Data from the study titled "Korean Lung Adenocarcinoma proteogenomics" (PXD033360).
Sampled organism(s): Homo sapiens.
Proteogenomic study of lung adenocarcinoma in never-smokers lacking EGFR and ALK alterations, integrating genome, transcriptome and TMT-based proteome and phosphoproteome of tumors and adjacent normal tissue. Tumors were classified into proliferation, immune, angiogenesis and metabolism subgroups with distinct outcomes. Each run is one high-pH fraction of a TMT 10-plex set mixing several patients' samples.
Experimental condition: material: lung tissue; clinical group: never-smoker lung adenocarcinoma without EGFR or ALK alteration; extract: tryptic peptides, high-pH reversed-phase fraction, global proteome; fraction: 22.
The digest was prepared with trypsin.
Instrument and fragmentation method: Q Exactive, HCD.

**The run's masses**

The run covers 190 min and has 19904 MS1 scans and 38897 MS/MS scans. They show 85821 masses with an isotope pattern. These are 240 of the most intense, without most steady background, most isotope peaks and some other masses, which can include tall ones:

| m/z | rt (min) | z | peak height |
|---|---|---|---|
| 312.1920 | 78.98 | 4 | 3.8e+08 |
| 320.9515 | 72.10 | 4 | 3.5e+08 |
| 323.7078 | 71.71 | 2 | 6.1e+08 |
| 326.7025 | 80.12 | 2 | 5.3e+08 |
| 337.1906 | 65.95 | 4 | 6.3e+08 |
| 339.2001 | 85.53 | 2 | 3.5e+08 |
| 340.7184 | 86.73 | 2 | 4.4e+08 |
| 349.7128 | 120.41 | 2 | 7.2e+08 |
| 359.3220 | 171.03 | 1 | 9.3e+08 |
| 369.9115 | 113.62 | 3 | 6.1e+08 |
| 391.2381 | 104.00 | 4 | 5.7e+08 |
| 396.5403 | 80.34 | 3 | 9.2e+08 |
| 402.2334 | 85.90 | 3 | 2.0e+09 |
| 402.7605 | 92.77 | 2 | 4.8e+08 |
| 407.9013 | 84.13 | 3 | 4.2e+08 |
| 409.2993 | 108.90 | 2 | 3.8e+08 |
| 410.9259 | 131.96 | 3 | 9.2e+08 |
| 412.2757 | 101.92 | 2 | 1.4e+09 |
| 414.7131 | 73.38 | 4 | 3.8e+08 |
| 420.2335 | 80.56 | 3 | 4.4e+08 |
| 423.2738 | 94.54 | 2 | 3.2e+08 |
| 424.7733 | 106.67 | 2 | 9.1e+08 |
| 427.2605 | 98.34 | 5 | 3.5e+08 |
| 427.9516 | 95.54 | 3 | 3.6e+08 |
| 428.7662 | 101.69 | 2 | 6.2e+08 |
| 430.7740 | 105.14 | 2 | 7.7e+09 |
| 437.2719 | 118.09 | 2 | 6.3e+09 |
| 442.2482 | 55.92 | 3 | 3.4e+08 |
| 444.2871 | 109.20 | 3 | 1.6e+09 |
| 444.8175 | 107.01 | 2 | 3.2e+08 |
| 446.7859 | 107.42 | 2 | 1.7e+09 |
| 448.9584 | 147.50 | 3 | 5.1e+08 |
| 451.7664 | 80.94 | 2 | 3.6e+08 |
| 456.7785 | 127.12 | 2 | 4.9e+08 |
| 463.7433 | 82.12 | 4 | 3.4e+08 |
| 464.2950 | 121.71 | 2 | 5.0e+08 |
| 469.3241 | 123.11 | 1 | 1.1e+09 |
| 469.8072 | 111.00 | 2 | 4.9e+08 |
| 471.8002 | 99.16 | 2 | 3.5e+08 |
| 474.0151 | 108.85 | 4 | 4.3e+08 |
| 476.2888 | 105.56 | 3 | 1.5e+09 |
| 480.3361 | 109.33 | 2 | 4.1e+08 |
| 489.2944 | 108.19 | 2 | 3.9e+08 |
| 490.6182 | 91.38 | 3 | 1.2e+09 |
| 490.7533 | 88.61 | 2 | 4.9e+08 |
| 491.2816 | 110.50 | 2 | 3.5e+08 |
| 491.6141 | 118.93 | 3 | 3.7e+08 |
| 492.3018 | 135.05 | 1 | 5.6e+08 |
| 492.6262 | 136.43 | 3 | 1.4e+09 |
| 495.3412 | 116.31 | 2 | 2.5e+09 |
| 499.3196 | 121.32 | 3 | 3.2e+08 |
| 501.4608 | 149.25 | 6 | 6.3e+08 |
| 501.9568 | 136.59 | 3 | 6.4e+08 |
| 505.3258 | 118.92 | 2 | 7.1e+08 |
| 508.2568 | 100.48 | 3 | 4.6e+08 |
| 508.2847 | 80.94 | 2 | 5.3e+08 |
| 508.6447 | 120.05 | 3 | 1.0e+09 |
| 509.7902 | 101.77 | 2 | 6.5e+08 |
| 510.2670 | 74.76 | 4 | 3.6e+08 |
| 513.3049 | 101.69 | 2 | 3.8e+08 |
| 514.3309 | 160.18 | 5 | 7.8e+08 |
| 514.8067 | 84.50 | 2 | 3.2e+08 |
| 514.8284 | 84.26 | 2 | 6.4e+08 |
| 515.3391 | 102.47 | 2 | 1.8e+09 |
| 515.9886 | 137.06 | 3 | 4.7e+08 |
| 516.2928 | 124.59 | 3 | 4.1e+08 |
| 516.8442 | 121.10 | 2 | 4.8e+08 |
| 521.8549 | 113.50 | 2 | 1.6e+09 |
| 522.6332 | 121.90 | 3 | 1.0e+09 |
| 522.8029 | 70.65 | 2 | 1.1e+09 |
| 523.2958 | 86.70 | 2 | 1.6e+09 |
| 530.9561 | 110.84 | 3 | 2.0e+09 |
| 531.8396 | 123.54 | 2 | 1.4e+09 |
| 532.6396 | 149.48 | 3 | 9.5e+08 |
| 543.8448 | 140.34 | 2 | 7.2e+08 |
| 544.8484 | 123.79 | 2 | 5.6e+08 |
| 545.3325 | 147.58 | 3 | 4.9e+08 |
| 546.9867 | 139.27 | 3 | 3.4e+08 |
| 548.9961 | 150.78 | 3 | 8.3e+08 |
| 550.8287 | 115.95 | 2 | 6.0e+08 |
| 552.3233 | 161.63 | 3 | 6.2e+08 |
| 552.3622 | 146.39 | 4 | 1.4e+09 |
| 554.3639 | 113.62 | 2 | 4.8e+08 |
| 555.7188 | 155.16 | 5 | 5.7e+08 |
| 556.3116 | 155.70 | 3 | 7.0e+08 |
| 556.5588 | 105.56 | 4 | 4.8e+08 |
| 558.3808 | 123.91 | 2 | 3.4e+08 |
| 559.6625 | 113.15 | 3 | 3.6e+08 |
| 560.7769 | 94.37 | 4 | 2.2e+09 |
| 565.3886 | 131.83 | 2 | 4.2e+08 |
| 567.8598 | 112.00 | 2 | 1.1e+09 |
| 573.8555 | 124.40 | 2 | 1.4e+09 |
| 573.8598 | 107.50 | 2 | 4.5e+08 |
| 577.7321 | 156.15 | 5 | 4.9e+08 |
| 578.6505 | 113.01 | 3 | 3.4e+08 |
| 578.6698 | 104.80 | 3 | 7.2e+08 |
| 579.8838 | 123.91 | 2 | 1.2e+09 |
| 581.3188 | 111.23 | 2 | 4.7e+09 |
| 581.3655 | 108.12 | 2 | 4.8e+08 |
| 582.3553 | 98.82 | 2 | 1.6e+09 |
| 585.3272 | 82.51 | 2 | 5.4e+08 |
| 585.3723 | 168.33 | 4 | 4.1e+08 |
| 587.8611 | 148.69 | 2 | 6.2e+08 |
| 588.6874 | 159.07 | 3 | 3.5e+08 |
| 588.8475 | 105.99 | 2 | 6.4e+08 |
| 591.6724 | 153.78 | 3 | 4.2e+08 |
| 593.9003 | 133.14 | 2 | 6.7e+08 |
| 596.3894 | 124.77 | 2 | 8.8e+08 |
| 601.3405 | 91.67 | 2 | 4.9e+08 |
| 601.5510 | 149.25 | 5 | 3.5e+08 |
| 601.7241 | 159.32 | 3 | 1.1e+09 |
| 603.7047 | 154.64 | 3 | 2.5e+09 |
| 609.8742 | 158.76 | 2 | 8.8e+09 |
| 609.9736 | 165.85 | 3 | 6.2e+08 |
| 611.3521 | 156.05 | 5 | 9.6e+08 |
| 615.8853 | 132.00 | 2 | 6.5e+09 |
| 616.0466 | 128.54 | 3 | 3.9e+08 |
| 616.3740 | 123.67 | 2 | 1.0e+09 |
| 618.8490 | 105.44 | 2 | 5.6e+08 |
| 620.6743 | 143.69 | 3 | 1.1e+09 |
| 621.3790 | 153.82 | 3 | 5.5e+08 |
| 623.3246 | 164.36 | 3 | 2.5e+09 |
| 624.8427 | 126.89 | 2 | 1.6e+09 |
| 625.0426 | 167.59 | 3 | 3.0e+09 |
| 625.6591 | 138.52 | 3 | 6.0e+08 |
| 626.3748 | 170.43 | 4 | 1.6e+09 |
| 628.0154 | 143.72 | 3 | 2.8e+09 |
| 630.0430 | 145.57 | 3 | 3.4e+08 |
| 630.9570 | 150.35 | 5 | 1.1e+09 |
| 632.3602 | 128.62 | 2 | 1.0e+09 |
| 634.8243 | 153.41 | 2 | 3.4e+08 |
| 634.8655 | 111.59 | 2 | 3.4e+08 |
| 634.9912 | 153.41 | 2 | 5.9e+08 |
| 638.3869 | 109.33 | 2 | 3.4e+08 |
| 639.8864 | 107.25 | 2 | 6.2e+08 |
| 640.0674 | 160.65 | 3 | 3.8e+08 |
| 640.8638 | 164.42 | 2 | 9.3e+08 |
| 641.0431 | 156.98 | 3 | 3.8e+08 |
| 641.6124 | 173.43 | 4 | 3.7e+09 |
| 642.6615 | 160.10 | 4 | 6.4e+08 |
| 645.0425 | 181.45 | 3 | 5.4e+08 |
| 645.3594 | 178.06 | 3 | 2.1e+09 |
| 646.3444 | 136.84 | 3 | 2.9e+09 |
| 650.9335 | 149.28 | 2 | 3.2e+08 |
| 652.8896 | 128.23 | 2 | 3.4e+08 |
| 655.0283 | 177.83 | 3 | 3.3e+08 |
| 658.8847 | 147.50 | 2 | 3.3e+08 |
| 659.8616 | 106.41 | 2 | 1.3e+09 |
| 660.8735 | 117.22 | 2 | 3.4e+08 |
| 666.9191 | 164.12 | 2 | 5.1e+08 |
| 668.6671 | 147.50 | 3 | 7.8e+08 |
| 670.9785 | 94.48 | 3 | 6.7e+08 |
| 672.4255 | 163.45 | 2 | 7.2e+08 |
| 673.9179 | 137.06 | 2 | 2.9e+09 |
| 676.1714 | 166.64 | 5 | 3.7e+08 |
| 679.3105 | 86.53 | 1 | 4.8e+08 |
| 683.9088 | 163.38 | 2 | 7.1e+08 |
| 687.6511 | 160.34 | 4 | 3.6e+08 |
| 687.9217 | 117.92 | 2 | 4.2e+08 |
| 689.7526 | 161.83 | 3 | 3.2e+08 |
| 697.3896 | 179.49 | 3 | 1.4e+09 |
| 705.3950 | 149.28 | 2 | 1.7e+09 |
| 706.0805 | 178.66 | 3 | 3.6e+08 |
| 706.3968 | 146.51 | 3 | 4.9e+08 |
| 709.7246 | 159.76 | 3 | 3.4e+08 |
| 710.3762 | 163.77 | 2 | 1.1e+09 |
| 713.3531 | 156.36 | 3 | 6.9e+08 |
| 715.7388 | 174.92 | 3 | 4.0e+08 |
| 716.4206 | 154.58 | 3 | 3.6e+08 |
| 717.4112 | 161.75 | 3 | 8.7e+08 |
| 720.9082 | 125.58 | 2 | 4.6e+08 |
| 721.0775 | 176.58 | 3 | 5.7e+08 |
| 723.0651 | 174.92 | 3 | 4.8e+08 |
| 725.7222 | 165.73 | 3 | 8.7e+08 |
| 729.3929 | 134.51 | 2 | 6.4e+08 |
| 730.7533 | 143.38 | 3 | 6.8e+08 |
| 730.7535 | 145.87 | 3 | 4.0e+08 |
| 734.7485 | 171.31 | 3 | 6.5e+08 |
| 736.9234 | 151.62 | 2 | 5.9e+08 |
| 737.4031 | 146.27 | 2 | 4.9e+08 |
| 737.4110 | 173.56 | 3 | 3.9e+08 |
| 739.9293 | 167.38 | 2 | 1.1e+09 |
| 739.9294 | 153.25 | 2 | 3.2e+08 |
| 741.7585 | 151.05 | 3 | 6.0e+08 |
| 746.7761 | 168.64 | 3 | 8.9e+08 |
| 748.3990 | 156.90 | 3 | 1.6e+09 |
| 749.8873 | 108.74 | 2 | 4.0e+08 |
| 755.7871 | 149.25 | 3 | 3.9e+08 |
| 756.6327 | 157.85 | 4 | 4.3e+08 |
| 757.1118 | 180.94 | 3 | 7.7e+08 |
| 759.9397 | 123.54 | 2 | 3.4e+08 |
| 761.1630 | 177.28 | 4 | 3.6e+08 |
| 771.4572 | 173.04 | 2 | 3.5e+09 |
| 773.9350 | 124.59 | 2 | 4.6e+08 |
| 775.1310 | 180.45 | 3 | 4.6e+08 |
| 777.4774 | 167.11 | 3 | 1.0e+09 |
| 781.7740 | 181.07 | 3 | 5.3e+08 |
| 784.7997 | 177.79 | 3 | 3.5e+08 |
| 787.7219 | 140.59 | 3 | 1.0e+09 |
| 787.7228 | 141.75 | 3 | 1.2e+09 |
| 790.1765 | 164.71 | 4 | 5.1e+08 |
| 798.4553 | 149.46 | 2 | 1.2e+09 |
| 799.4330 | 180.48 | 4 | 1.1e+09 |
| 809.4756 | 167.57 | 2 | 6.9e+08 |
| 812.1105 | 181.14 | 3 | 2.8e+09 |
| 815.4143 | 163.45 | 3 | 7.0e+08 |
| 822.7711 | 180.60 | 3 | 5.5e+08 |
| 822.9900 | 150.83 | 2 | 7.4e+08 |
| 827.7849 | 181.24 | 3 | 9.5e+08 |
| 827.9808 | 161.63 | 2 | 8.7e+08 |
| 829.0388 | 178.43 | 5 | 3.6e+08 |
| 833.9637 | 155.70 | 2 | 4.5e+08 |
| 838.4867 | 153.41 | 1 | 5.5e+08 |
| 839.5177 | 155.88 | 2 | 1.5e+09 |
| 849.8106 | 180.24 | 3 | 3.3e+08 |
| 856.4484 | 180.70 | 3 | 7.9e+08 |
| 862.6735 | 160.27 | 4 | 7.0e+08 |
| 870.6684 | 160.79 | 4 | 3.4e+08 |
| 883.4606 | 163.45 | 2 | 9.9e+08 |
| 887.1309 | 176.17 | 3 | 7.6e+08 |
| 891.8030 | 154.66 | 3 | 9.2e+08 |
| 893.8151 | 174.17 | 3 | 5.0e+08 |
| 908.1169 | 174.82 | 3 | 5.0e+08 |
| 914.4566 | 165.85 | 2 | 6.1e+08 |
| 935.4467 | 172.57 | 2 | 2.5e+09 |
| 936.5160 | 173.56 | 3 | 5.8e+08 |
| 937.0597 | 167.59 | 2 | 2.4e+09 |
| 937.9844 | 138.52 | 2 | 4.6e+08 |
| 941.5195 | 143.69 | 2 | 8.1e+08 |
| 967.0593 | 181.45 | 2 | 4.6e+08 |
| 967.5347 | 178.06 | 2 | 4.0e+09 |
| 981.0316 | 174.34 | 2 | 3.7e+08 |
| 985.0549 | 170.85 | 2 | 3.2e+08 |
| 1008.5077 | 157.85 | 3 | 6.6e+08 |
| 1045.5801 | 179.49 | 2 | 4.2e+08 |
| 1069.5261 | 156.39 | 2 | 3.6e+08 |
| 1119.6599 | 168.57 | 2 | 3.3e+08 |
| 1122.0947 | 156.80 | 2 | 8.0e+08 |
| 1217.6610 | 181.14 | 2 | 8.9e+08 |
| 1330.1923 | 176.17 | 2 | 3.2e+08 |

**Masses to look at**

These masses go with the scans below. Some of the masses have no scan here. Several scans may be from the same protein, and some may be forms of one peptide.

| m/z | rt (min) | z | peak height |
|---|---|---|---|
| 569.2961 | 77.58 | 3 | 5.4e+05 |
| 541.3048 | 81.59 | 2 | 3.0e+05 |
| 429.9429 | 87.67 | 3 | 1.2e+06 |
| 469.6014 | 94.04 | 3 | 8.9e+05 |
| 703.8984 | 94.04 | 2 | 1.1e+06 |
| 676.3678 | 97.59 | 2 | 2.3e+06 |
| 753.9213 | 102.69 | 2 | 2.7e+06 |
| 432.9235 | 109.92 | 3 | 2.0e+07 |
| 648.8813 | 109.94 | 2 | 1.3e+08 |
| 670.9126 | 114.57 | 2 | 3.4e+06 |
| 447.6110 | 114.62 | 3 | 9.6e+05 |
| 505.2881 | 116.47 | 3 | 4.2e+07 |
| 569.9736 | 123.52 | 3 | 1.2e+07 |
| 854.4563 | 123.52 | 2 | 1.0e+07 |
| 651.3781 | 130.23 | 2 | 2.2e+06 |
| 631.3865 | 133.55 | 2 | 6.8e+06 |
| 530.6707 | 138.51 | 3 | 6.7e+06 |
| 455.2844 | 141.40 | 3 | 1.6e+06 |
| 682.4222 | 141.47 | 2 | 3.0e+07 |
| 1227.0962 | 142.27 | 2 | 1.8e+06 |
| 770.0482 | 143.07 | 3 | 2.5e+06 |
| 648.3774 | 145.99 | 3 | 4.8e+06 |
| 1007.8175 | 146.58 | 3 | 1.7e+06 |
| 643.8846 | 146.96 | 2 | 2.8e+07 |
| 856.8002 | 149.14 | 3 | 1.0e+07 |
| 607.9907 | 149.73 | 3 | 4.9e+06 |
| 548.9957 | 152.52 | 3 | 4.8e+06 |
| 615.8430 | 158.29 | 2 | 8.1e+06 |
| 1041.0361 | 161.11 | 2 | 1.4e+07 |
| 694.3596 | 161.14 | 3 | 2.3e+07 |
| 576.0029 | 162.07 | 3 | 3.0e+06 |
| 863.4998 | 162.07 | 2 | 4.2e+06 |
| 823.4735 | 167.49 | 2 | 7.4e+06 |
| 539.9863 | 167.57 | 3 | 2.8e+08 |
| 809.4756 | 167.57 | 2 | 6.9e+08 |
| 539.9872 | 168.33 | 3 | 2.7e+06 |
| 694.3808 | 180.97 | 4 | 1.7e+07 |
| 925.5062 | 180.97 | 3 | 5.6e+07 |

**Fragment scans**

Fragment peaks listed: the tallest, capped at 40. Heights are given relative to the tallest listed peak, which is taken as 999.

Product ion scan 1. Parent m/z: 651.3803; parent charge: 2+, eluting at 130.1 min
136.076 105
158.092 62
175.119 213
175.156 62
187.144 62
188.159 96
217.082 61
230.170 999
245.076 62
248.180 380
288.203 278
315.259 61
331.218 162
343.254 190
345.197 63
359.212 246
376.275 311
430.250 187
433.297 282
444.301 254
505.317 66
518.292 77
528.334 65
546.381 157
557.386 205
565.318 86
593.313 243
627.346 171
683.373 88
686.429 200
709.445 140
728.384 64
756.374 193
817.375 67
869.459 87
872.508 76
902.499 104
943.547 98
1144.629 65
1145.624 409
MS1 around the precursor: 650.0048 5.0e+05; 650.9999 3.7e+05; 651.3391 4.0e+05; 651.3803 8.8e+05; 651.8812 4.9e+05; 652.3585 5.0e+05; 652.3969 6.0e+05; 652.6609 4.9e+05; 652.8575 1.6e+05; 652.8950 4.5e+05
Candidate sequences:
#1 (+229.16)-EAYYLGK(+229.16) (0.99)
Protein: Protein bicaudal D homolog 1 (BICD1, Q96G01)
Interpreted peaks:
136.076,immonium Y
230.170,cleaved tag
331.218,a1
359.212,b1
376.275,y1
430.250,b2
433.297,y2
546.381,y3
565.318,a3
593.313,b3
709.445,y4
728.384,a4
756.374,b4
869.459,b5
872.508,y5
943.547,y6

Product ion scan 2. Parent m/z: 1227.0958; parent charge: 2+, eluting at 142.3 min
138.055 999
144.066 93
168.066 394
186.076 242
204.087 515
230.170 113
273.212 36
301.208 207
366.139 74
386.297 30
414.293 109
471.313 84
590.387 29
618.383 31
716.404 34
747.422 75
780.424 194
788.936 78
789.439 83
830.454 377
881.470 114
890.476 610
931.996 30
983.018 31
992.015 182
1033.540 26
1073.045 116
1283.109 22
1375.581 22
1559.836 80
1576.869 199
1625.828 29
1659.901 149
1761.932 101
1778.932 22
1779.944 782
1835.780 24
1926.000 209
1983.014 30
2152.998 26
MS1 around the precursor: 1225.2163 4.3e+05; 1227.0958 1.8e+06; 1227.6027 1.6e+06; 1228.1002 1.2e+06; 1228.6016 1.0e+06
Candidate sequences:
#1 (+229.16)-ALGFEN(+876.32)ATQALGR (0.90)
Protein: Galectin-3-binding protein (LGALS3BP, Q08380)
Interpreted peaks:
138.055,ox HexNAc fragment
144.066,ox HexNAc fragment
168.066,ox HexNAc-2H2O
186.076,ox HexNAc-H2O
204.087,ox HexNAc
230.170,cleaved tag
273.212,a1
301.208,b1
366.139,ox HexHexNAc
386.297,a2
414.293,b2
471.313,b3
590.387,a4
618.383,b4
716.404,y7
747.422,b5
788.936,Y0²⁺
789.439,Y0²⁺ 13C
830.454,y8
890.476,Y1²⁺
992.015,Y2²⁺
1033.540,b8
1073.045,Y3²⁺
1576.869,Y0
1779.944,Y1
1926.000,Y1+Fuc
1983.014,Y2

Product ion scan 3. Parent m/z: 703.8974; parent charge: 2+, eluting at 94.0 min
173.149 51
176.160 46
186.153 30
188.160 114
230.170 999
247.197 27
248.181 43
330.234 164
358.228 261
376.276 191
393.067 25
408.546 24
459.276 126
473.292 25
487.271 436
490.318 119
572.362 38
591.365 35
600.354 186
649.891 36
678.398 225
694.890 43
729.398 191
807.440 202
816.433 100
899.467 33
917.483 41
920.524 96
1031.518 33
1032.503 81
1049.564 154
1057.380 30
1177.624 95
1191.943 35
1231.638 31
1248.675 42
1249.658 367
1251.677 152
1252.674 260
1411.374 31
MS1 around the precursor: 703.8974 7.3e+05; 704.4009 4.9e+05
Candidate sequences:
#1 (+229.16)-QEIESTNK(+229.16) (0.99)
Protein: Intersectin-1 (ITSN1, Q15811)
Interpreted peaks:
230.170,cleaved tag
330.234,a1
358.228,b1
376.276,y1
459.276,a2
473.292,y2-NH3
487.271,b2
490.318,y2
572.362,a3
591.365,y3
600.354,b3
678.398,y4
694.890,precursor-H2O²⁺
729.398,b4
807.440,y5
816.433,b5
899.467,b6-H2O
917.483,b6
920.524,y6
1031.518,b7
1049.564,y7

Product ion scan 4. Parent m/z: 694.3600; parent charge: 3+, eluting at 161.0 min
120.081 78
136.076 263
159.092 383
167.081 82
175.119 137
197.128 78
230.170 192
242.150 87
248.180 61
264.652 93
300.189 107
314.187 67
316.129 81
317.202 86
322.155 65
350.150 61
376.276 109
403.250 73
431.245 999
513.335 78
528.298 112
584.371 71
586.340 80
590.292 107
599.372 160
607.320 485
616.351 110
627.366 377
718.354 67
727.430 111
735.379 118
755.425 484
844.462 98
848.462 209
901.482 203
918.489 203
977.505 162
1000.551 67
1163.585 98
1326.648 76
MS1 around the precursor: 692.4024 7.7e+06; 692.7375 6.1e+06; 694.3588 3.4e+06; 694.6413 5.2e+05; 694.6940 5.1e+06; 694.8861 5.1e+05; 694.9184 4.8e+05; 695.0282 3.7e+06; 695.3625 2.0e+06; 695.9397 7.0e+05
Candidate sequences:
#1 (+229.16)-SNPVQYWEIQPSTFR (0.99)
Protein: Decorin (DCN, P07585)
Interpreted peaks:
120.081,immonium F
136.076,immonium Y
159.092,immonium W
175.119,y1
197.128,int(PV)
230.170,cleaved tag
242.150,int(IQ)
316.129,int(WE)
317.202,b1
322.155,int(YW-CO)
350.150,int(YW)
403.250,a2
431.245,b2
528.298,b3
590.292,y5-NH3
599.372,a4
607.320,y5
627.366,b4
718.354,y6-NH3
727.430,a5
735.379,y6
755.425,b5
848.462,y7
918.489,b6
977.505,y8
1163.585,y9
1326.648,y10

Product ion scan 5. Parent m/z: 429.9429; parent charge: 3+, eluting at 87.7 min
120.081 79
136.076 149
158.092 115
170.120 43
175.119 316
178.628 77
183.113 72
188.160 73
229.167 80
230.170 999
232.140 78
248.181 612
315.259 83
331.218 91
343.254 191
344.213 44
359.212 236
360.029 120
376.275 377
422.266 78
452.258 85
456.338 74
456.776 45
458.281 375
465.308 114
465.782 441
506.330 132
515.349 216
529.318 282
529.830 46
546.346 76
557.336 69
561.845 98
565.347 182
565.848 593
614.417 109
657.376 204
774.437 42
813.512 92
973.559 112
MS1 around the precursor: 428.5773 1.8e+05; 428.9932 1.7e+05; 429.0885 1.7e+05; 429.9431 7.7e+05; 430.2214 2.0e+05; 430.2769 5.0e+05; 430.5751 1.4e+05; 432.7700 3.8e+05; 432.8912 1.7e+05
Candidate sequences:
#1 (+229.16)-EVAQVRK(+229.16) (0.80)
Protein: MKI67 FHA domain-interacting nucleolar phosphoprotein (NIFK, Q9BYG3), if the peptide is right
Interpreted peaks:
230.170,cleaved tag
331.218,a1
359.212,b1
376.275,y1
456.776,b6²⁺
458.281,b2
465.308,y6²⁺
515.349,y2-NH3
529.318,b3
614.417,y3-NH3
657.376,b4
813.512,y5-NH3

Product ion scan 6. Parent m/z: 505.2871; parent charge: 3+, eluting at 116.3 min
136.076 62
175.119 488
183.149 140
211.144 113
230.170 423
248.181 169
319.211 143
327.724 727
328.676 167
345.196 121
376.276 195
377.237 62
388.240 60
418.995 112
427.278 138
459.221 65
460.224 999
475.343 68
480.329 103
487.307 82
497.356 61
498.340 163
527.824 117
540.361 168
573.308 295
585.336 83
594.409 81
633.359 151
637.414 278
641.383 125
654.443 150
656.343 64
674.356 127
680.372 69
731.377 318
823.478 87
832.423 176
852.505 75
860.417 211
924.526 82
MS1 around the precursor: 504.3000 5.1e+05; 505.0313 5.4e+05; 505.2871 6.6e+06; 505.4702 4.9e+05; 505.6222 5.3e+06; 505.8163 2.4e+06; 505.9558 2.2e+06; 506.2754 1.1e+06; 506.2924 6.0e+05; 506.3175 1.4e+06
Candidate sequences:
#1 (+229.16)-DDITGEPLIRR (0.99)
Protein: Adenylate kinase 2, mitochondrial (AK2, P54819)
Interpreted peaks:
175.119,y1
183.149,int(PL-CO)
211.144,int(PL)
230.170,cleaved tag
319.211,y5-NH3²⁺
327.724,y5²⁺
345.196,b1
427.278,y3-NH3
460.224,b2
480.329,int(PLIR)
527.824,y9²⁺
540.361,y4-NH3
573.308,b3
585.336,y10²⁺
637.414,y5-NH3
654.443,y5
656.343,b4-H2O
674.356,b4
731.377,b5
823.478,y7-NH3
832.423,a6
860.417,b6
924.526,y8-NH3

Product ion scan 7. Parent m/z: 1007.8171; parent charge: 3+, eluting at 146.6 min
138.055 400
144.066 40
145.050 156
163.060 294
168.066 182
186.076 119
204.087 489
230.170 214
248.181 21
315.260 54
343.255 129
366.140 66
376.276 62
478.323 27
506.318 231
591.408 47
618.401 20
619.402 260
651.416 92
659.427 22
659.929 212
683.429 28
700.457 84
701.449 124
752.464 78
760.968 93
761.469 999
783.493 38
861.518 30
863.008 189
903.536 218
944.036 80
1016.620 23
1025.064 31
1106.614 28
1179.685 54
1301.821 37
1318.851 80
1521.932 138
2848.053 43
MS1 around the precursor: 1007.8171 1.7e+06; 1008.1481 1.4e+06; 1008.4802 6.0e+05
Candidate sequences:
#1 (+229.16)-IYIPLN(+1702.58)K(+229.16) (0.90)
Protein: Nicastrin (NCSTN, Q92542)
Interpreted peaks:
138.055,ox HexNAc fragment
144.066,ox HexNAc fragment
168.066,ox HexNAc-2H2O
186.076,ox HexNAc-H2O
204.087,ox HexNAc
230.170,cleaved tag
315.260,a1
343.255,b1
366.140,ox HexHexNAc
376.276,y1
478.323,a2
506.318,b2
591.408,a3
619.402,b3
659.929,Y0²⁺
683.429,y4-NH3
700.457,y4
761.469,Y1²⁺
863.008,Y2²⁺
944.036,Y3²⁺
1025.064,Y4²⁺
1318.851,Y0
1521.932,Y1

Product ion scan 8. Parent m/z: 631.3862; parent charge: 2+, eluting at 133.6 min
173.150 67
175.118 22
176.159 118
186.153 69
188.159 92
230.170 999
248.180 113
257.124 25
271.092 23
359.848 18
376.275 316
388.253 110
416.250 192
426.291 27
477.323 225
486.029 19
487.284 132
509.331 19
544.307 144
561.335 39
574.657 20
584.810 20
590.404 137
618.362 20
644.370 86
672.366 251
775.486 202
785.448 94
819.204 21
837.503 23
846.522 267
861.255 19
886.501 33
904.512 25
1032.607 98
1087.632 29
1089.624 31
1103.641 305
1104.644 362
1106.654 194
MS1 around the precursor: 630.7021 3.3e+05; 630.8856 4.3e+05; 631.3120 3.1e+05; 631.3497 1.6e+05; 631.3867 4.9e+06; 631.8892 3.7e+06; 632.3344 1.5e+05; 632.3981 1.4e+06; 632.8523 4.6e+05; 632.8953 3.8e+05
Candidate sequences:
#1 (+229.16)-WAGQLTK(+229.16) (0.99)
Protein: Pre-B-cell leukemia transcription factor-interacting protein 1 (PBXIP1, Q96AQ6)
Interpreted peaks:
230.170,cleaved tag
257.124,int(AGQ)
376.275,y1
416.250,b1
477.323,y2
487.284,b2
544.307,b3
590.404,y3
644.370,a4
672.366,b4
775.486,y5
785.448,b5
846.522,y6
886.501,b6

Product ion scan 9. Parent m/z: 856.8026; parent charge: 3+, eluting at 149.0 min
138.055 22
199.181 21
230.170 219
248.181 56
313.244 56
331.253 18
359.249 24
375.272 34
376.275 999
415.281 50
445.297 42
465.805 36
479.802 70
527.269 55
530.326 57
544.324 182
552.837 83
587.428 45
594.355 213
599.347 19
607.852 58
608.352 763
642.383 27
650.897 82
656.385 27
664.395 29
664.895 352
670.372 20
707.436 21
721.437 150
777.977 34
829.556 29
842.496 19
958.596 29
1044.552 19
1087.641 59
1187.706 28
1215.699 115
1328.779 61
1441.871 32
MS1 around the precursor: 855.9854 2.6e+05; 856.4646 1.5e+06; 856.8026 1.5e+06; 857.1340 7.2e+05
Candidate sequences:
#1 (+229.16)-QITWLSVTGLLM(+15.99)VVFGEC(+57.02)LR at M+1 (0.55)
Protein: Protein-S-isoprenylcysteine O-methyltransferase (ICMT, O60725), if the peptide is right
Interpreted peaks:
230.170,cleaved tag
1187.706,a9
1215.699,b9
1328.779,b10
1441.871,b11

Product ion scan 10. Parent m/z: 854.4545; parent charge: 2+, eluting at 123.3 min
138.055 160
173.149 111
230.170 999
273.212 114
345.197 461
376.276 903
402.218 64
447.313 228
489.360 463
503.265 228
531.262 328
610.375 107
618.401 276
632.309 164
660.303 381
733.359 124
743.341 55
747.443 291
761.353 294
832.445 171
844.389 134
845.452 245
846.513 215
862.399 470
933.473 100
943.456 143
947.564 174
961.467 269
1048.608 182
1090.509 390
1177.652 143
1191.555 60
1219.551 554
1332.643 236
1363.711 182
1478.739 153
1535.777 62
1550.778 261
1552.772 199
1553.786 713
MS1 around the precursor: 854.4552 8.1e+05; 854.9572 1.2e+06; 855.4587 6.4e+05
Candidate sequences:
#1 (+229.16)-DGEETTVEEIK(+229.16) (0.99)
Protein: Medium-chain acyl-CoA ligase ACSF2, mitochondrial (ACSF2, Q96CM8)
Interpreted peaks:
230.170,cleaved tag
345.197,b1
376.276,y1
402.218,b2
489.360,y2
503.265,a3
531.262,b3
618.401,y3
632.309,a4
660.303,b4
733.359,a5
743.341,b5-H2O
747.443,y4
761.353,b5
844.389,b6-H2O
845.452,precursor-H2O²⁺
846.513,y5
862.399,b6
933.473,a7
943.456,b7-H2O
947.564,y6
961.467,b7
1048.608,y7
1090.509,b8
1177.652,y8
1191.555,a9
1219.551,b9
1332.643,b10
1363.711,y10

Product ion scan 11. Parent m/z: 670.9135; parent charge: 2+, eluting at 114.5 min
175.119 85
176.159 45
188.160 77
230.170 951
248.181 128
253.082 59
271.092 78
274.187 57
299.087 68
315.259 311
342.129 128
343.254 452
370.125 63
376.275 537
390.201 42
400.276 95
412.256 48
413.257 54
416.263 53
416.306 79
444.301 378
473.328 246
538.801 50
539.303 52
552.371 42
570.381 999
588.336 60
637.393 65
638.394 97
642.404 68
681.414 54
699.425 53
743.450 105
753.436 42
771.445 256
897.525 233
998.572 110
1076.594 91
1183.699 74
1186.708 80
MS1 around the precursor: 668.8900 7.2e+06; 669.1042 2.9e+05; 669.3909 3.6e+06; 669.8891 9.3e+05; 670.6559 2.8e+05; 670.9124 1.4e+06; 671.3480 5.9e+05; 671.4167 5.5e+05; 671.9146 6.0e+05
Candidate sequences:
#1 (+229.16)-ITPTEPPK(+229.16) (0.99)
Protein: Intersectin-1 (ITSN1, Q15811)
Interpreted peaks:
230.170,cleaved tag
315.259,a1
343.254,b1
376.275,y1
416.306,a2
444.301,b2
473.328,y2
552.371,y3-H2O
570.381,y3
642.404,b4
681.414,y4-H2O
699.425,y4
743.450,a5
753.436,b5-H2O
771.445,b5
897.525,y6
998.572,y7

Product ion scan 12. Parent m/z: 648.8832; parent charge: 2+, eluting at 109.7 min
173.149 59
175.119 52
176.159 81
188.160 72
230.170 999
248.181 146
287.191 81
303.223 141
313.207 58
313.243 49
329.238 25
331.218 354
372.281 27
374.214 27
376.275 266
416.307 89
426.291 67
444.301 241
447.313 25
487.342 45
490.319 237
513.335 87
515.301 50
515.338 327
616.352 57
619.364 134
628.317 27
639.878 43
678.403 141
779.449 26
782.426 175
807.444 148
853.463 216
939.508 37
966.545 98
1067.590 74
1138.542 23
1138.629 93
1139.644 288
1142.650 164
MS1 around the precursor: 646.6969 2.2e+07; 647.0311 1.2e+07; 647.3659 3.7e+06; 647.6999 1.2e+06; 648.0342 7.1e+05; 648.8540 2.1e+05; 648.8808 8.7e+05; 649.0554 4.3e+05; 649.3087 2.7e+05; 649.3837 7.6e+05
Candidate sequences:
#1 (+229.16)-TIAYENK(+229.16) (0.99)
Protein: Galectin-3-binding protein (LGALS3BP, Q08380)
Interpreted peaks:
230.170,cleaved tag
303.223,a1
331.218,b1
376.275,y1
416.307,a2
426.291,b2-H2O
444.301,b2
487.342,a3
490.319,y2
515.338,b3
619.364,y3
639.878,precursor-H2O²⁺
678.403,b4
779.449,a5
782.426,y4
807.444,b5
853.463,y5
966.545,y6

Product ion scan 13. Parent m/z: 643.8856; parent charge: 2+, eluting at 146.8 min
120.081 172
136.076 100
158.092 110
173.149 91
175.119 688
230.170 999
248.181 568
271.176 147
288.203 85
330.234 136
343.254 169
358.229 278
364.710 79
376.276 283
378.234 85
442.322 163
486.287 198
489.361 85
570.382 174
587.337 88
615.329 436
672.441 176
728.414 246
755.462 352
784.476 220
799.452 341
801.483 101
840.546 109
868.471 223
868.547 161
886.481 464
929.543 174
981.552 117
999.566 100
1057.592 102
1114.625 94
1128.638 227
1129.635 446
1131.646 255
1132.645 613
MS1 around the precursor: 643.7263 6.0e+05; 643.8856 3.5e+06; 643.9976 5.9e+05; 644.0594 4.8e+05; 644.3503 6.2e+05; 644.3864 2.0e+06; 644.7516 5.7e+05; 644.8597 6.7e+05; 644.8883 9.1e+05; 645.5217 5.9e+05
Candidate sequences:
#1 (+229.16)-QQELASLLR (0.99)
Protein: Pre-B-cell leukemia transcription factor-interacting protein 1 (PBXIP1, Q96AQ6)
Interpreted peaks:
158.092,y1-NH3
175.119,y1
230.170,cleaved tag
271.176,y2-NH3
288.203,y2
330.234,a1
358.229,b1
486.287,b2
587.337,a3
615.329,b3
672.441,y6
728.414,b4
799.452,b5
801.483,y7
868.471,b6-H2O
886.481,b6
929.543,y8
981.552,b7-H2O
999.566,b7

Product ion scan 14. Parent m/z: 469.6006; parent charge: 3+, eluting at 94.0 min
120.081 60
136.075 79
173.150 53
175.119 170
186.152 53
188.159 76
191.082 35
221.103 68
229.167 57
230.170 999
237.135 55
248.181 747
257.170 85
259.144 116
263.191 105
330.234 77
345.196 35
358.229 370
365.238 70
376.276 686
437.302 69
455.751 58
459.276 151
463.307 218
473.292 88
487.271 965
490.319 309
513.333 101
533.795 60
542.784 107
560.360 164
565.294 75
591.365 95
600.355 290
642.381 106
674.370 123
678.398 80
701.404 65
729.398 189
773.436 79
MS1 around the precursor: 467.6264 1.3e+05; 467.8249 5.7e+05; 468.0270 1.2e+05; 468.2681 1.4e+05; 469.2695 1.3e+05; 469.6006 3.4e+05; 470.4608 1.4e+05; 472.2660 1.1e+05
Same neutral mass as scan 3, at another charge and at about the same time. The peaks in common include scan 3's b1, b2, b3, b4, y1, y2, y3 and y4.
Candidate sequences:
#1 (+229.16)-QEIESTNK(+229.16) (0.99)
Protein: Intersectin-1 (ITSN1, Q15811)
Interpreted peaks:
230.170,cleaved tag
330.234,a1
358.229,b1
376.276,y1
459.276,a2
473.292,y2-NH3
487.271,b2
490.319,y2
591.365,y3
600.355,b3
678.398,y4
701.404,a4
729.398,b4

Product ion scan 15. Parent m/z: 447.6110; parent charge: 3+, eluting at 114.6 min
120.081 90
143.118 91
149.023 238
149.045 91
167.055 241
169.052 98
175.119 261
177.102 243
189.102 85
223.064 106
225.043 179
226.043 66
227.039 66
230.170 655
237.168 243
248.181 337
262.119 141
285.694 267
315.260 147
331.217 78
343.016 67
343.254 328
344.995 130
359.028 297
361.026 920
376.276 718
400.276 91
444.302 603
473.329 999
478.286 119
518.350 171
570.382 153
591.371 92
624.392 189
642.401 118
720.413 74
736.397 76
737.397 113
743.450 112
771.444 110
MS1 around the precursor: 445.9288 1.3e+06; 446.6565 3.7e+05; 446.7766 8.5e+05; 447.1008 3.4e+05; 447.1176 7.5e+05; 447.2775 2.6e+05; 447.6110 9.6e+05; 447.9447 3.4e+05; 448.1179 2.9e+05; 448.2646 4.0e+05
The same neutral mass as scan 11, in a different charge state and at about the same time. Shared peaks include scan 11's b1, b2, b4, b5, y1, y2 and y3.
Candidate sequences:
#1 (+229.16)-ITPTEPPK(+229.16) (0.99)
Protein: Intersectin-1 (ITSN1, Q15811)
Interpreted peaks:
230.170,cleaved tag
237.168,y2²⁺
285.694,y3²⁺
315.260,a1
343.254,b1
376.276,y1
444.302,b2
473.329,y2
570.382,y3
624.392,b4-H2O
642.401,b4
743.450,a5
771.444,b5

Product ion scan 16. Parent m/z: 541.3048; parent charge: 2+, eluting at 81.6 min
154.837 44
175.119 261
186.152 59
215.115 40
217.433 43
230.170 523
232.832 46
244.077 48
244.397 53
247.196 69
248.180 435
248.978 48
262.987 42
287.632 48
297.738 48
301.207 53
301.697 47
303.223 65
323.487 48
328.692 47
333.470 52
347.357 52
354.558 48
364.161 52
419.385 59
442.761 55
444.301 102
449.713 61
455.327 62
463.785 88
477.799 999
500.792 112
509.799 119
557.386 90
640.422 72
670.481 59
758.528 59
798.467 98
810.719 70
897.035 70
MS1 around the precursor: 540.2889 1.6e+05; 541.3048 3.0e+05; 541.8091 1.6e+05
Candidate sequences: unidentified

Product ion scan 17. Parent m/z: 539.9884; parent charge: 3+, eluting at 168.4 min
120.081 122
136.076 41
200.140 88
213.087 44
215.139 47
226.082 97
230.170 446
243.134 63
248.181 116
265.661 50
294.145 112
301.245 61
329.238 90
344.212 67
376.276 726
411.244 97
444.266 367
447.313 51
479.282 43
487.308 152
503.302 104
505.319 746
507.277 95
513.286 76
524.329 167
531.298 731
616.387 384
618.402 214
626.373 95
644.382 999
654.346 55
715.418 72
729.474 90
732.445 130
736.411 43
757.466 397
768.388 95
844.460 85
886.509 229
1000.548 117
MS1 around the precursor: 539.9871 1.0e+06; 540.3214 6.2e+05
Candidate sequences:
#1 (+229.16)-VDSLLENLEK(+229.16) (0.99)
Protein: Heterogeneous nuclear ribonucleoproteins C1/C2 (HNRNPC, P07910) (or a close relative)
Interpreted peaks:
215.139,int(LE-CO)
230.170,cleaved tag
243.134,int(LE)
301.245,a1
329.238,b1
376.276,y1
444.266,b2
479.282,y6-NH3²⁺
487.308,y2-H2O
503.302,a3
505.319,y2
513.286,b3-H2O
531.298,b3
616.387,a4
618.402,y3
626.373,b4-H2O
644.382,b4
715.418,y4-NH3
729.474,a5
732.445,y4
757.466,b5
844.460,y5-NH3
886.509,b6
1000.548,b7

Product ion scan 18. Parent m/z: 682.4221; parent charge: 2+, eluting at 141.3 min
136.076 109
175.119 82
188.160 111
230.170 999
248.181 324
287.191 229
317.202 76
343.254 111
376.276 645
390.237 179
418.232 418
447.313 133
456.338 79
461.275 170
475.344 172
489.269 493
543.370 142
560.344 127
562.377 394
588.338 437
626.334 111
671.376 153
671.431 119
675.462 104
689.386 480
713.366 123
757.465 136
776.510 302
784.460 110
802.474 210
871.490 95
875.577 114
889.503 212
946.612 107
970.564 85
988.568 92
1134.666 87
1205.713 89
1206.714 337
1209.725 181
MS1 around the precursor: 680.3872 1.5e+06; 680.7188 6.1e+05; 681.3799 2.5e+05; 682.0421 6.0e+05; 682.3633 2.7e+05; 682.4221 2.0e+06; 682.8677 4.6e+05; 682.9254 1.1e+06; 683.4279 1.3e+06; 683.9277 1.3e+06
Candidate sequences:
#1 (+229.16)-GMAVTISVK(+229.16) (0.99)
Protein: Interleukin-18 (IL18, Q14116)
Interpreted peaks:
230.170,cleaved tag
287.191,b1
376.276,y1
390.237,a2
418.232,b2
461.275,a3
475.344,y2
489.269,b3
560.344,a4
562.377,y3
588.338,b4
671.376,b5-H2O
675.462,y4
689.386,b5
776.510,y5
784.460,b6-H2O
802.474,b6
871.490,b7-H2O
875.577,y6
889.503,b7
946.612,y7
970.564,b8-H2O
988.568,b8

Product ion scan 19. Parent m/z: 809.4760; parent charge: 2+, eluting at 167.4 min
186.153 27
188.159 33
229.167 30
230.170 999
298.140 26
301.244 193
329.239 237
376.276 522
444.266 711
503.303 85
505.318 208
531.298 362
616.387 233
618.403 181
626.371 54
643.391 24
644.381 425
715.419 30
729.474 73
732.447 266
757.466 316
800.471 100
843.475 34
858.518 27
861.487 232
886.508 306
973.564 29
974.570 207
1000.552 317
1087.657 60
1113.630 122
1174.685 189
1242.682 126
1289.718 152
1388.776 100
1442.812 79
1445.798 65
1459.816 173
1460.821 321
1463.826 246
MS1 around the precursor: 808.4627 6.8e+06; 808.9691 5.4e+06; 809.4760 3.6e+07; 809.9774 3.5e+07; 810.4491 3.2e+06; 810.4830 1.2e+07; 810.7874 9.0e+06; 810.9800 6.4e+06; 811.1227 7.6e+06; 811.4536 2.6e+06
The same neutral mass as scan 17, at another charge. The peaks in common include that scan's b4, b5, b6, b7, y1, y2, y3 and y4.
Candidate sequences:
#1 (+229.16)-VDSLLENLEK(+229.16) (0.99)
Protein: Heterogeneous nuclear ribonucleoproteins C1/C2 (HNRNPC, P07910) (or a close relative)
Interpreted peaks:
230.170,cleaved tag
301.244,a1
329.239,b1
376.276,y1
444.266,b2
503.303,a3
505.318,y2
531.298,b3
616.387,a4
618.403,y3
626.371,b4-H2O
644.381,b4
715.419,y4-NH3
729.474,a5
732.447,y4
757.466,b5
800.471,precursor-H2O²⁺
843.475,y5-H2O
858.518,a6
861.487,y5
886.508,b6
974.570,y6
1000.552,b7
1087.657,y7
1113.630,b8
1174.685,y8
1242.682,b9
1289.718,y9

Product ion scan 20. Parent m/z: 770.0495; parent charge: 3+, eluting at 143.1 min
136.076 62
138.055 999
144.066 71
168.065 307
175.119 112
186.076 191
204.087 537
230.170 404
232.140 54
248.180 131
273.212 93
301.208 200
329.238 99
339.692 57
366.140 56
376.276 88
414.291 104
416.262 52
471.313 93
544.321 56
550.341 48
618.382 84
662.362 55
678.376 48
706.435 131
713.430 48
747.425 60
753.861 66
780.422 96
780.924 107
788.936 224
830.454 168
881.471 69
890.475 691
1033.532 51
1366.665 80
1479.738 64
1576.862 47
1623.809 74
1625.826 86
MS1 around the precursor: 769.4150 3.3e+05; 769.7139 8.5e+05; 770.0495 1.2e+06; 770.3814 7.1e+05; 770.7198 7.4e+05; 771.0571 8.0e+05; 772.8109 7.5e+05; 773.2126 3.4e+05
Candidate sequences:
#1 (+229.16)-ALGFEN(+730.26)ATQALGR at M+1 (0.90)
Protein: Galectin-3-binding protein (LGALS3BP, Q08380)
Interpreted peaks:
138.055,ox HexNAc fragment
144.066,ox HexNAc fragment
168.065,ox HexNAc-2H2O
175.119,y1
186.076,ox HexNAc-H2O
204.087,ox HexNAc
230.170,cleaved tag
232.140,y2
273.212,a1
301.208,b1
366.140,ox HexHexNAc
414.291,b2
416.262,y4
471.313,b3
544.321,y5
618.382,b4
747.425,b5
788.936,Y0²⁺
830.454,y8
890.475,Y1²⁺
1576.862,Y0

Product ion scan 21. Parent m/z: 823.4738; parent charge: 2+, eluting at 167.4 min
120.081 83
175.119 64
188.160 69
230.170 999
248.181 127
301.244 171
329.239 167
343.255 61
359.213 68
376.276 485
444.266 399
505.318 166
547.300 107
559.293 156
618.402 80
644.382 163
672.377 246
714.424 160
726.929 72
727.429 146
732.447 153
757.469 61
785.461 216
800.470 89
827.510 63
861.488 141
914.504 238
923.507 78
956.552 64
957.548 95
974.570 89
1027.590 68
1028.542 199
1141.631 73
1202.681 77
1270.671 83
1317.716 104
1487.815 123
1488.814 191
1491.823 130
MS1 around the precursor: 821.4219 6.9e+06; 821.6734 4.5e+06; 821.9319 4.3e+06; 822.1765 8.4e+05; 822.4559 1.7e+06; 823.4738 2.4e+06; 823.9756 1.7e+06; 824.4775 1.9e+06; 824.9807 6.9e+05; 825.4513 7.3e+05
Compared with scan 17, this peptide measures about 27.99 Da heavier. Shared peaks include that scan's b1, b2, y1, y2, y3 and y4. Moved by the same mass: that scan's b3 to 559.293, b4 to 672.377, b5 to 785.461, b6 to 914.504, b7 to 1028.542.
Candidate sequences:
#1 (+229.16)-VDS(+27.99)LLENLEK(+229.16) (0.90)
Protein: Heterogeneous nuclear ribonucleoproteins C1/C2 (HNRNPC, P07910) (or a close relative)
Interpreted peaks:
230.170,cleaved tag
301.244,a1
329.239,b1
376.276,y1
444.266,b2
505.318,y2
559.293,b3
618.402,y3
644.382,a4
672.377,b4
732.447,y4
757.469,a5
785.461,b5
861.488,y5
914.504,b6
957.548,y6-NH3
974.570,y6
1028.542,b7
1141.631,b8
1202.681,y8
1270.671,b9
1317.716,y9

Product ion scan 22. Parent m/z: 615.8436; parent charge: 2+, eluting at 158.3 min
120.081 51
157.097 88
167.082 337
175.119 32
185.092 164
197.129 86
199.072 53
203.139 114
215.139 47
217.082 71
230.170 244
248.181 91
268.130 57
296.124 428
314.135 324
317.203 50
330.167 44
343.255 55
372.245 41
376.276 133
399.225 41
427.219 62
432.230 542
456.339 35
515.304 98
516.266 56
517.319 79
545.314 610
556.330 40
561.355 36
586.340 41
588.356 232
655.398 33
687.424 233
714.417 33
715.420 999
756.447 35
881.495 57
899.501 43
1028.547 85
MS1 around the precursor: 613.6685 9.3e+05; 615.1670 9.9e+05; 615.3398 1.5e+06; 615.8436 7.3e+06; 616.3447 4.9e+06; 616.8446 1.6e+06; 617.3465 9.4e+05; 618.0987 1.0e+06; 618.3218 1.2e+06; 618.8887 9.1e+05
Candidate sequences:
#1 (+229.16)-SDLAVPSELA (0.99)
Protein: Galectin-3-binding protein (LGALS3BP, Q08380)
Interpreted peaks:
157.097,int(PS-CO)
167.082,int(PS-H2O)
185.092,int(PS)
197.129,int(VP)
199.072,int(SE-H2O)
203.139,y2
217.082,int(SE)
230.170,cleaved tag
296.124,int(PSE-H2O)
314.135,int(PSE)
317.203,b1
330.167,int(SEL)
399.225,int(DLAV)
427.219,int(PSEL)
432.230,b2
516.266,y5
517.319,a3
545.314,b3
687.424,a5
715.420,b5
881.495,b7-H2O
899.501,b7
1028.547,b8

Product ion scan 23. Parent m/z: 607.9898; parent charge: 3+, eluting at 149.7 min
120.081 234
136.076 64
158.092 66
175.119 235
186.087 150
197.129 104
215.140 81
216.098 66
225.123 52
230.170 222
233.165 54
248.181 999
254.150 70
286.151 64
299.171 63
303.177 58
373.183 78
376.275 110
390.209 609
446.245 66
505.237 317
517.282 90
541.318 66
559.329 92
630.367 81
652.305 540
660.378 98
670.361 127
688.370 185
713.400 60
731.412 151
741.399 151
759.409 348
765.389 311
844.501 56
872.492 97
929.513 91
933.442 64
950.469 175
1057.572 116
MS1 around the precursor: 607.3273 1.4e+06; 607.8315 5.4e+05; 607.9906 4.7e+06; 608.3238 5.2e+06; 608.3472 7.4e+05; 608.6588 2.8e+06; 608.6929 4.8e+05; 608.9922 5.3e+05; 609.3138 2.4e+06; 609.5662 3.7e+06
Candidate sequences:
#1 (+229.16)-ELSEALGQIFDSQR (0.99)
Protein: Galectin-3-binding protein (LGALS3BP, Q08380)
Interpreted peaks:
120.081,immonium F
158.092,y1-NH3
175.119,y1
186.087,int(GQ)
216.098,int(SQ)
230.170,cleaved tag
286.151,y2-NH3
299.171,int(LGQ)
303.177,y2
373.183,y3-NH3
390.209,y3
505.237,y4
541.318,b3-H2O
559.329,b3
652.305,y5
660.378,a4
670.361,b4-H2O
688.370,b4
731.412,a5
741.399,b5-H2O
759.409,b5
765.389,y6
844.501,a6
872.492,b6
929.513,b7
933.442,y8-NH3
950.469,y8
1057.572,b8

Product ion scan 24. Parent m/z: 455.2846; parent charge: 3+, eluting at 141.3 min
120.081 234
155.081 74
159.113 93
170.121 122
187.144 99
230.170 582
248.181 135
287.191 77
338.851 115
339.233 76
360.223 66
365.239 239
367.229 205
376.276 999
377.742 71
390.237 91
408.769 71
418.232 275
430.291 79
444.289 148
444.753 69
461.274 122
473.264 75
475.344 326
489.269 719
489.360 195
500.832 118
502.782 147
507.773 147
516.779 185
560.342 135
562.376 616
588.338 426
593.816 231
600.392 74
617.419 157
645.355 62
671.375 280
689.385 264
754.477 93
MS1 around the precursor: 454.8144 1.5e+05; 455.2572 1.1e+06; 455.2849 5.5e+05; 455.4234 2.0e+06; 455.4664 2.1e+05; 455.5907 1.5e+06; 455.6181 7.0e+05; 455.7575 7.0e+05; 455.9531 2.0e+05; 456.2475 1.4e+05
The same neutral mass as scan 18, at another charge and at about the same time. The peaks in common include scan 18's b1, b2, b3, b4, b5, y1, y2 and y3.
Candidate sequences:
#1 (+229.16)-GMAVTISVK(+229.16) (0.99)
Protein: Interleukin-18 (IL18, Q14116)
Interpreted peaks:
230.170,cleaved tag
287.191,b1
376.276,y1
390.237,a2
418.232,b2
461.274,a3
475.344,y2
489.269,b3
560.342,a4
562.376,y3
588.338,b4
671.375,b5-H2O
689.385,b5

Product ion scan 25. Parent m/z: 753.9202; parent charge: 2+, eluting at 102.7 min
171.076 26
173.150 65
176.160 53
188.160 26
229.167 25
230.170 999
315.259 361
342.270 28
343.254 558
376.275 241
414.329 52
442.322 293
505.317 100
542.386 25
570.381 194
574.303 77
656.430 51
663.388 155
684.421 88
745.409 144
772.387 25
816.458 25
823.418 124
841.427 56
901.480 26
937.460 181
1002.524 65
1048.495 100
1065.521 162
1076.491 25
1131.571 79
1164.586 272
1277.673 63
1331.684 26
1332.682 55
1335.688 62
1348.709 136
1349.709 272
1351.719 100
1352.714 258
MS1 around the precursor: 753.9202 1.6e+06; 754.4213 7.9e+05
Candidate sequences:
#1 (+229.16)-IVQNC(+57.02)GTEK(+229.16) (0.99)
Protein: Metal transporter CNNM4 (CNNM4, Q6P4Q7) (or a close relative)
Interpreted peaks:
230.170,cleaved tag
315.259,a1
343.254,b1
376.275,y1
414.329,a2
442.322,b2
505.317,y2
542.386,a3
570.381,b3
656.430,a4
663.388,y4
684.421,b4
745.409,precursor-NH3²⁺
823.418,y5
901.480,b6
937.460,y6
1002.524,b7
1048.495,y7-NH3
1065.521,y7
1131.571,b8
1164.586,y8

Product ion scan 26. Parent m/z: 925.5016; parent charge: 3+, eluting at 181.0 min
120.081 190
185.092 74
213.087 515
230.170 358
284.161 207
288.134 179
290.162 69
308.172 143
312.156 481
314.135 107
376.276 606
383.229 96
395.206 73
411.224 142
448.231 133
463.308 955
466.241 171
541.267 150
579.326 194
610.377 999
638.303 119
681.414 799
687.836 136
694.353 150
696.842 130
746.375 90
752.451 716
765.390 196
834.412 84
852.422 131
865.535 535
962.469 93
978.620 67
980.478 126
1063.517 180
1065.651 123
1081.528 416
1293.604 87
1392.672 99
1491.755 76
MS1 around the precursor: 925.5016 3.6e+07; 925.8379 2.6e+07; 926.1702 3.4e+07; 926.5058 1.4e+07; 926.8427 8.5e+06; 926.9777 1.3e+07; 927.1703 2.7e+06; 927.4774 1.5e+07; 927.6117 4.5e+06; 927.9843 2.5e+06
Candidate sequences:
#1 GIHSAIDASQTPDVVFASILAAFSK(+229.16) (0.99)
Protein: Adenylate kinase 2, mitochondrial (AK2, P54819)
Interpreted peaks:
120.081,immonium F
185.092,int(PD-CO)
213.087,int(PD)
230.170,cleaved tag
308.172,b3
312.156,int(PDV)
314.135,int(TPD)
376.276,y1
395.206,b4
411.224,int(PDVV)
448.231,b5-H2O
463.308,y2
466.241,b5
541.267,b11²⁺
579.326,b6
610.377,y3
638.303,b13-H2O²⁺
681.414,y4
687.836,b14-H2O²⁺
694.353,b7
696.842,b14²⁺
746.375,b15²⁺
752.451,y5
765.390,b8
834.412,b9-H2O
852.422,b9
865.535,y6
962.469,b10-H2O
978.620,y7
980.478,b10
1063.517,b11-H2O
1065.651,y8
1081.528,b11
1293.604,b13
1392.672,b14
1491.755,b15

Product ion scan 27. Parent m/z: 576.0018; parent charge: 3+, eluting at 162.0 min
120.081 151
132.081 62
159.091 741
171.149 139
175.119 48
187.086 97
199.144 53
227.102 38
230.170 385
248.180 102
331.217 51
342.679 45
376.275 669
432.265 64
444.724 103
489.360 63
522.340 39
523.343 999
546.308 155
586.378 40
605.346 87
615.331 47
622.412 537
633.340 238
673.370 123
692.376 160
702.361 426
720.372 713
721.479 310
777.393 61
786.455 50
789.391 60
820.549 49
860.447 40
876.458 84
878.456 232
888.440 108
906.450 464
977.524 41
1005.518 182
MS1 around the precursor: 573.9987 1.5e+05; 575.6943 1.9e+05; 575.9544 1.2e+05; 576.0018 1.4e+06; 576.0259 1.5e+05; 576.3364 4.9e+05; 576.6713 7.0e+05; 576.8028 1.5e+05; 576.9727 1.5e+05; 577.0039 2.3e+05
Candidate sequences:
#1 (+229.16)-TTNSSWVVVFK(+229.16) (0.99)
Protein: Phosphatidylinositol-binding clathrin assembly protein (PICALM, Q13492)
Interpreted peaks:
120.081,immonium F
159.091,immonium W
171.149,int(VV-CO)
199.144,int(VV)
230.170,cleaved tag
331.217,b1
376.275,y1
432.265,b2
523.343,y2
546.308,b3
605.346,a4
615.331,b4-H2O
622.412,y3
633.340,b4
692.376,a5
702.361,b5-H2O
720.372,b5
721.479,y4
820.549,y5
878.456,a6
888.440,b6-H2O
906.450,b6
977.524,a7
1005.518,b7

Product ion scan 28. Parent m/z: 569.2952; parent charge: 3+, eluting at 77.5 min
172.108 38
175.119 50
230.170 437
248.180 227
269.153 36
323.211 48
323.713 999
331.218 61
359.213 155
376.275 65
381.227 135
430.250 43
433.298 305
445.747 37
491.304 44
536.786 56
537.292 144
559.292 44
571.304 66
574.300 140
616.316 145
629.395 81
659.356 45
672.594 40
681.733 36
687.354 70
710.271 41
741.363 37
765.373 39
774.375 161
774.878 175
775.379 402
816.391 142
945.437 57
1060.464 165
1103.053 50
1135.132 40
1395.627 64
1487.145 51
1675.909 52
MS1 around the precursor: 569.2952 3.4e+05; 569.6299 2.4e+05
Candidate sequences:
#1 (+229.16)-EAEGAEEDGRGK(+229.16) (0.99)
Protein: Lysine-specific demethylase 4B (KDM4B, O94953)
Interpreted peaks:
230.170,cleaved tag
323.713,y4²⁺
331.218,a1
359.213,b1
376.275,y1
381.227,y5²⁺
430.250,b2
433.298,y2
445.747,y6²⁺
536.786,y8-H2O²⁺
559.292,b3
574.300,y9²⁺
616.316,b4
629.395,y4-NH3
659.356,a5
687.354,b5
816.391,b6
945.437,b7
1060.464,b8

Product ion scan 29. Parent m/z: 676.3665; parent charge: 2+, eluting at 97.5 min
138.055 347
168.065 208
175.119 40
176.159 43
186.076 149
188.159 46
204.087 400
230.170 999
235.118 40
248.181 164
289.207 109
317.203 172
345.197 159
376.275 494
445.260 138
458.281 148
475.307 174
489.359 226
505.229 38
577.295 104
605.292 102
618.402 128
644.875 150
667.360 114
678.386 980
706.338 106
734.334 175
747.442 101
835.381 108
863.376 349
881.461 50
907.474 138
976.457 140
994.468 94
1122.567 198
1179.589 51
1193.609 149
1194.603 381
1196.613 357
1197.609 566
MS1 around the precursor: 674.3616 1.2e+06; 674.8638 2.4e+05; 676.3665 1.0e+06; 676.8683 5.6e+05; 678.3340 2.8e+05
Candidate sequences:
#1 (+229.16)-SQC(+57.02)EELK(+229.16) (0.99)
Protein: MORC family CW-type zinc finger protein 3 (MORC3, Q14149)
Interpreted peaks:
230.170,cleaved tag
289.207,a1
317.203,b1
376.275,y1
445.260,b2
489.359,y2
577.295,a3
605.292,b3
618.402,y3
667.360,precursor-H2O²⁺
706.338,a4
734.334,b4
747.442,y4
835.381,a5
863.376,b5
907.474,y5
976.457,b6

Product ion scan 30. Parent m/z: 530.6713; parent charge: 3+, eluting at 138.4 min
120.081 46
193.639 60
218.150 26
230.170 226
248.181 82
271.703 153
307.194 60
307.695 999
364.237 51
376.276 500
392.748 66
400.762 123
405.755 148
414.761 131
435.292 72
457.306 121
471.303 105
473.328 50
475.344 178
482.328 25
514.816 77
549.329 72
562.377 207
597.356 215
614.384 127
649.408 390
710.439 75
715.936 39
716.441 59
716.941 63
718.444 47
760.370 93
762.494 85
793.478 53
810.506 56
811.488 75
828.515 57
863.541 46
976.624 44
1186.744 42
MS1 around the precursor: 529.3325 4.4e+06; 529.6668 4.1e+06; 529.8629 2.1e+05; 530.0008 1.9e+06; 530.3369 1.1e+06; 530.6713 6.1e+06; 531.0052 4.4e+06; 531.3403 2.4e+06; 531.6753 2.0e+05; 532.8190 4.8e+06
Candidate sequences:
#1 (+229.16)-RIDITLSSVK(+229.16) (0.99)
Protein: Galectin-3-binding protein (LGALS3BP, Q08380)
Interpreted peaks:
193.639,b1²⁺
230.170,cleaved tag
307.695,b3²⁺
364.237,b4²⁺
376.276,y1
405.755,b5-H2O²⁺
414.761,b5²⁺
471.303,b6²⁺
475.344,y2
482.328,b2-NH3
514.816,b7²⁺
549.329,b8-H2O²⁺
562.377,y3
597.356,b3-NH3
614.384,b3
649.408,y4
710.439,b4-NH3
762.494,y5
810.506,b5-H2O
811.488,b5-NH3
828.515,b5
863.541,y6
976.624,y7

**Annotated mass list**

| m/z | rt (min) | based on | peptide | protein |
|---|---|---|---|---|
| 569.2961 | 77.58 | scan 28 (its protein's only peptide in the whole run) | (+229.16)-EAEGAEEDGRGK(+229.16) | KDM4B (rests on one peptide) |
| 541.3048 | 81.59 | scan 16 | not assigned | - |
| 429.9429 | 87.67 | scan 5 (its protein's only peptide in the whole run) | (+229.16)-EVAQVRK(+229.16) (uncertain) | NIFK, if the peptide is right (rests on one peptide) |
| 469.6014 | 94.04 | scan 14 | (+229.16)-QEIESTNK(+229.16) | ITSN1 |
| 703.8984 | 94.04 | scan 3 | (+229.16)-QEIESTNK(+229.16) | ITSN1 |
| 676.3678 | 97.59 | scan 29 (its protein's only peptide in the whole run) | (+229.16)-SQC(+57.02)EELK(+229.16) | MORC3 (rests on one peptide) |
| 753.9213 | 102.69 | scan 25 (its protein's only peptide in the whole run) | (+229.16)-IVQNC(+57.02)GTEK(+229.16) | CNNM4 (or a close relative) (rests on one peptide) |
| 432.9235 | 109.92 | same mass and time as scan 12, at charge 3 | (+229.16)-TIAYENK(+229.16) | LGALS3BP |
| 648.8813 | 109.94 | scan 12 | (+229.16)-TIAYENK(+229.16) | LGALS3BP |
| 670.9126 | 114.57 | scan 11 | (+229.16)-ITPTEPPK(+229.16) | ITSN1 |
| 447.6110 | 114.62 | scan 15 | (+229.16)-ITPTEPPK(+229.16) | ITSN1 |
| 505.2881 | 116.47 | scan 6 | (+229.16)-DDITGEPLIRR | AK2 |
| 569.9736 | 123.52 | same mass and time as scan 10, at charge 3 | (+229.16)-DGEETTVEEIK(+229.16) | ACSF2 |
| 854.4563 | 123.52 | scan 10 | (+229.16)-DGEETTVEEIK(+229.16) | ACSF2 |
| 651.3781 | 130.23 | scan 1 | (+229.16)-EAYYLGK(+229.16) | BICD1 |
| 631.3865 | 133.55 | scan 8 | (+229.16)-WAGQLTK(+229.16) | PBXIP1 |
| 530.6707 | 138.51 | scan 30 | (+229.16)-RIDITLSSVK(+229.16) | LGALS3BP |
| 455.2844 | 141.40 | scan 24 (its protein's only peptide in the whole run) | (+229.16)-GMAVTISVK(+229.16) | IL18 (rests on one peptide) |
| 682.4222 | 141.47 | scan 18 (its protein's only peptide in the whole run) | (+229.16)-GMAVTISVK(+229.16) | IL18 (rests on one peptide) |
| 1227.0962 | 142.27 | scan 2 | (+229.16)-ALGFEN(+876.32)ATQALGR | LGALS3BP |
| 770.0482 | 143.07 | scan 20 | (+229.16)-ALGFEN(+730.26)ATQALGR at M+1 | LGALS3BP |
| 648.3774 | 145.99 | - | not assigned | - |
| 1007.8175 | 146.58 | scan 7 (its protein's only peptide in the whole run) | (+229.16)-IYIPLN(+1702.58)K(+229.16) | NCSTN (rests on one peptide) |
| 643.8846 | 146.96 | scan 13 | (+229.16)-QQELASLLR | PBXIP1 |
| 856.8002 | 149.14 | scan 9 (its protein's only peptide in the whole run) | (+229.16)-QITWLSVTGLLM(+15.99)VVFGEC(+57.02)LR at M+1 (uncertain) | ICMT, if the peptide is right (rests on one peptide) |
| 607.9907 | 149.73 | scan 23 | (+229.16)-ELSEALGQIFDSQR | LGALS3BP |
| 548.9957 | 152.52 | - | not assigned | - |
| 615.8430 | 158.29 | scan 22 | (+229.16)-SDLAVPSELA | LGALS3BP |
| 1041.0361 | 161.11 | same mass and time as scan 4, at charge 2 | (+229.16)-SNPVQYWEIQPSTFR | DCN |
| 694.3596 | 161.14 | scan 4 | (+229.16)-SNPVQYWEIQPSTFR | DCN |
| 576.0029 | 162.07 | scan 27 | (+229.16)-TTNSSWVVVFK(+229.16) | PICALM |
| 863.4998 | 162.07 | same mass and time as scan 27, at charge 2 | (+229.16)-TTNSSWVVVFK(+229.16) | PICALM |
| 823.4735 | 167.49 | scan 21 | (+229.16)-VDS(+27.99)LLENLEK(+229.16) | HNRNPC (or a close relative) |
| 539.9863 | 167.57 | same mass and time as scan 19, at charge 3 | (+229.16)-VDSLLENLEK(+229.16) | HNRNPC (or a close relative) |
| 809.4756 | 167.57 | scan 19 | (+229.16)-VDSLLENLEK(+229.16) | HNRNPC (or a close relative) |
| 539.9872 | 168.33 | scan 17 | (+229.16)-VDSLLENLEK(+229.16) | HNRNPC (or a close relative) |
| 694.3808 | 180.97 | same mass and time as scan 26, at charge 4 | GIHSAIDASQTPDVVFASILAAFSK(+229.16) | AK2 |
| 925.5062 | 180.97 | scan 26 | GIHSAIDASQTPDVVFASILAAFSK(+229.16) | AK2 |

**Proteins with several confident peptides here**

- Scans 2, 12, 20, 22, 23 and 30: 5 peptides of Galectin-3-binding protein (LGALS3BP, Q08380). These scans cover residues 64-76, 138-151, 216-225, 311-320 and 515-521 of its 585 residues.
- Scans 3, 11, 14 and 15: 2 peptides of Intersectin-1 (ITSN1, Q15811). These scans cover residues 508-515 and 1143-1150 of its 1721 residues.
- Scans 6 and 26: 2 peptides of Adenylate kinase 2, mitochondrial (AK2, P54819). These scans cover residues 165-175 and 205-229 of its 239 residues.
- Scans 8 and 13: 2 peptides of Pre-B-cell leukemia transcription factor-interacting protein 1 (PBXIP1, Q96AQ6). These scans cover residues 612-620 and 628-634 of its 731 residues.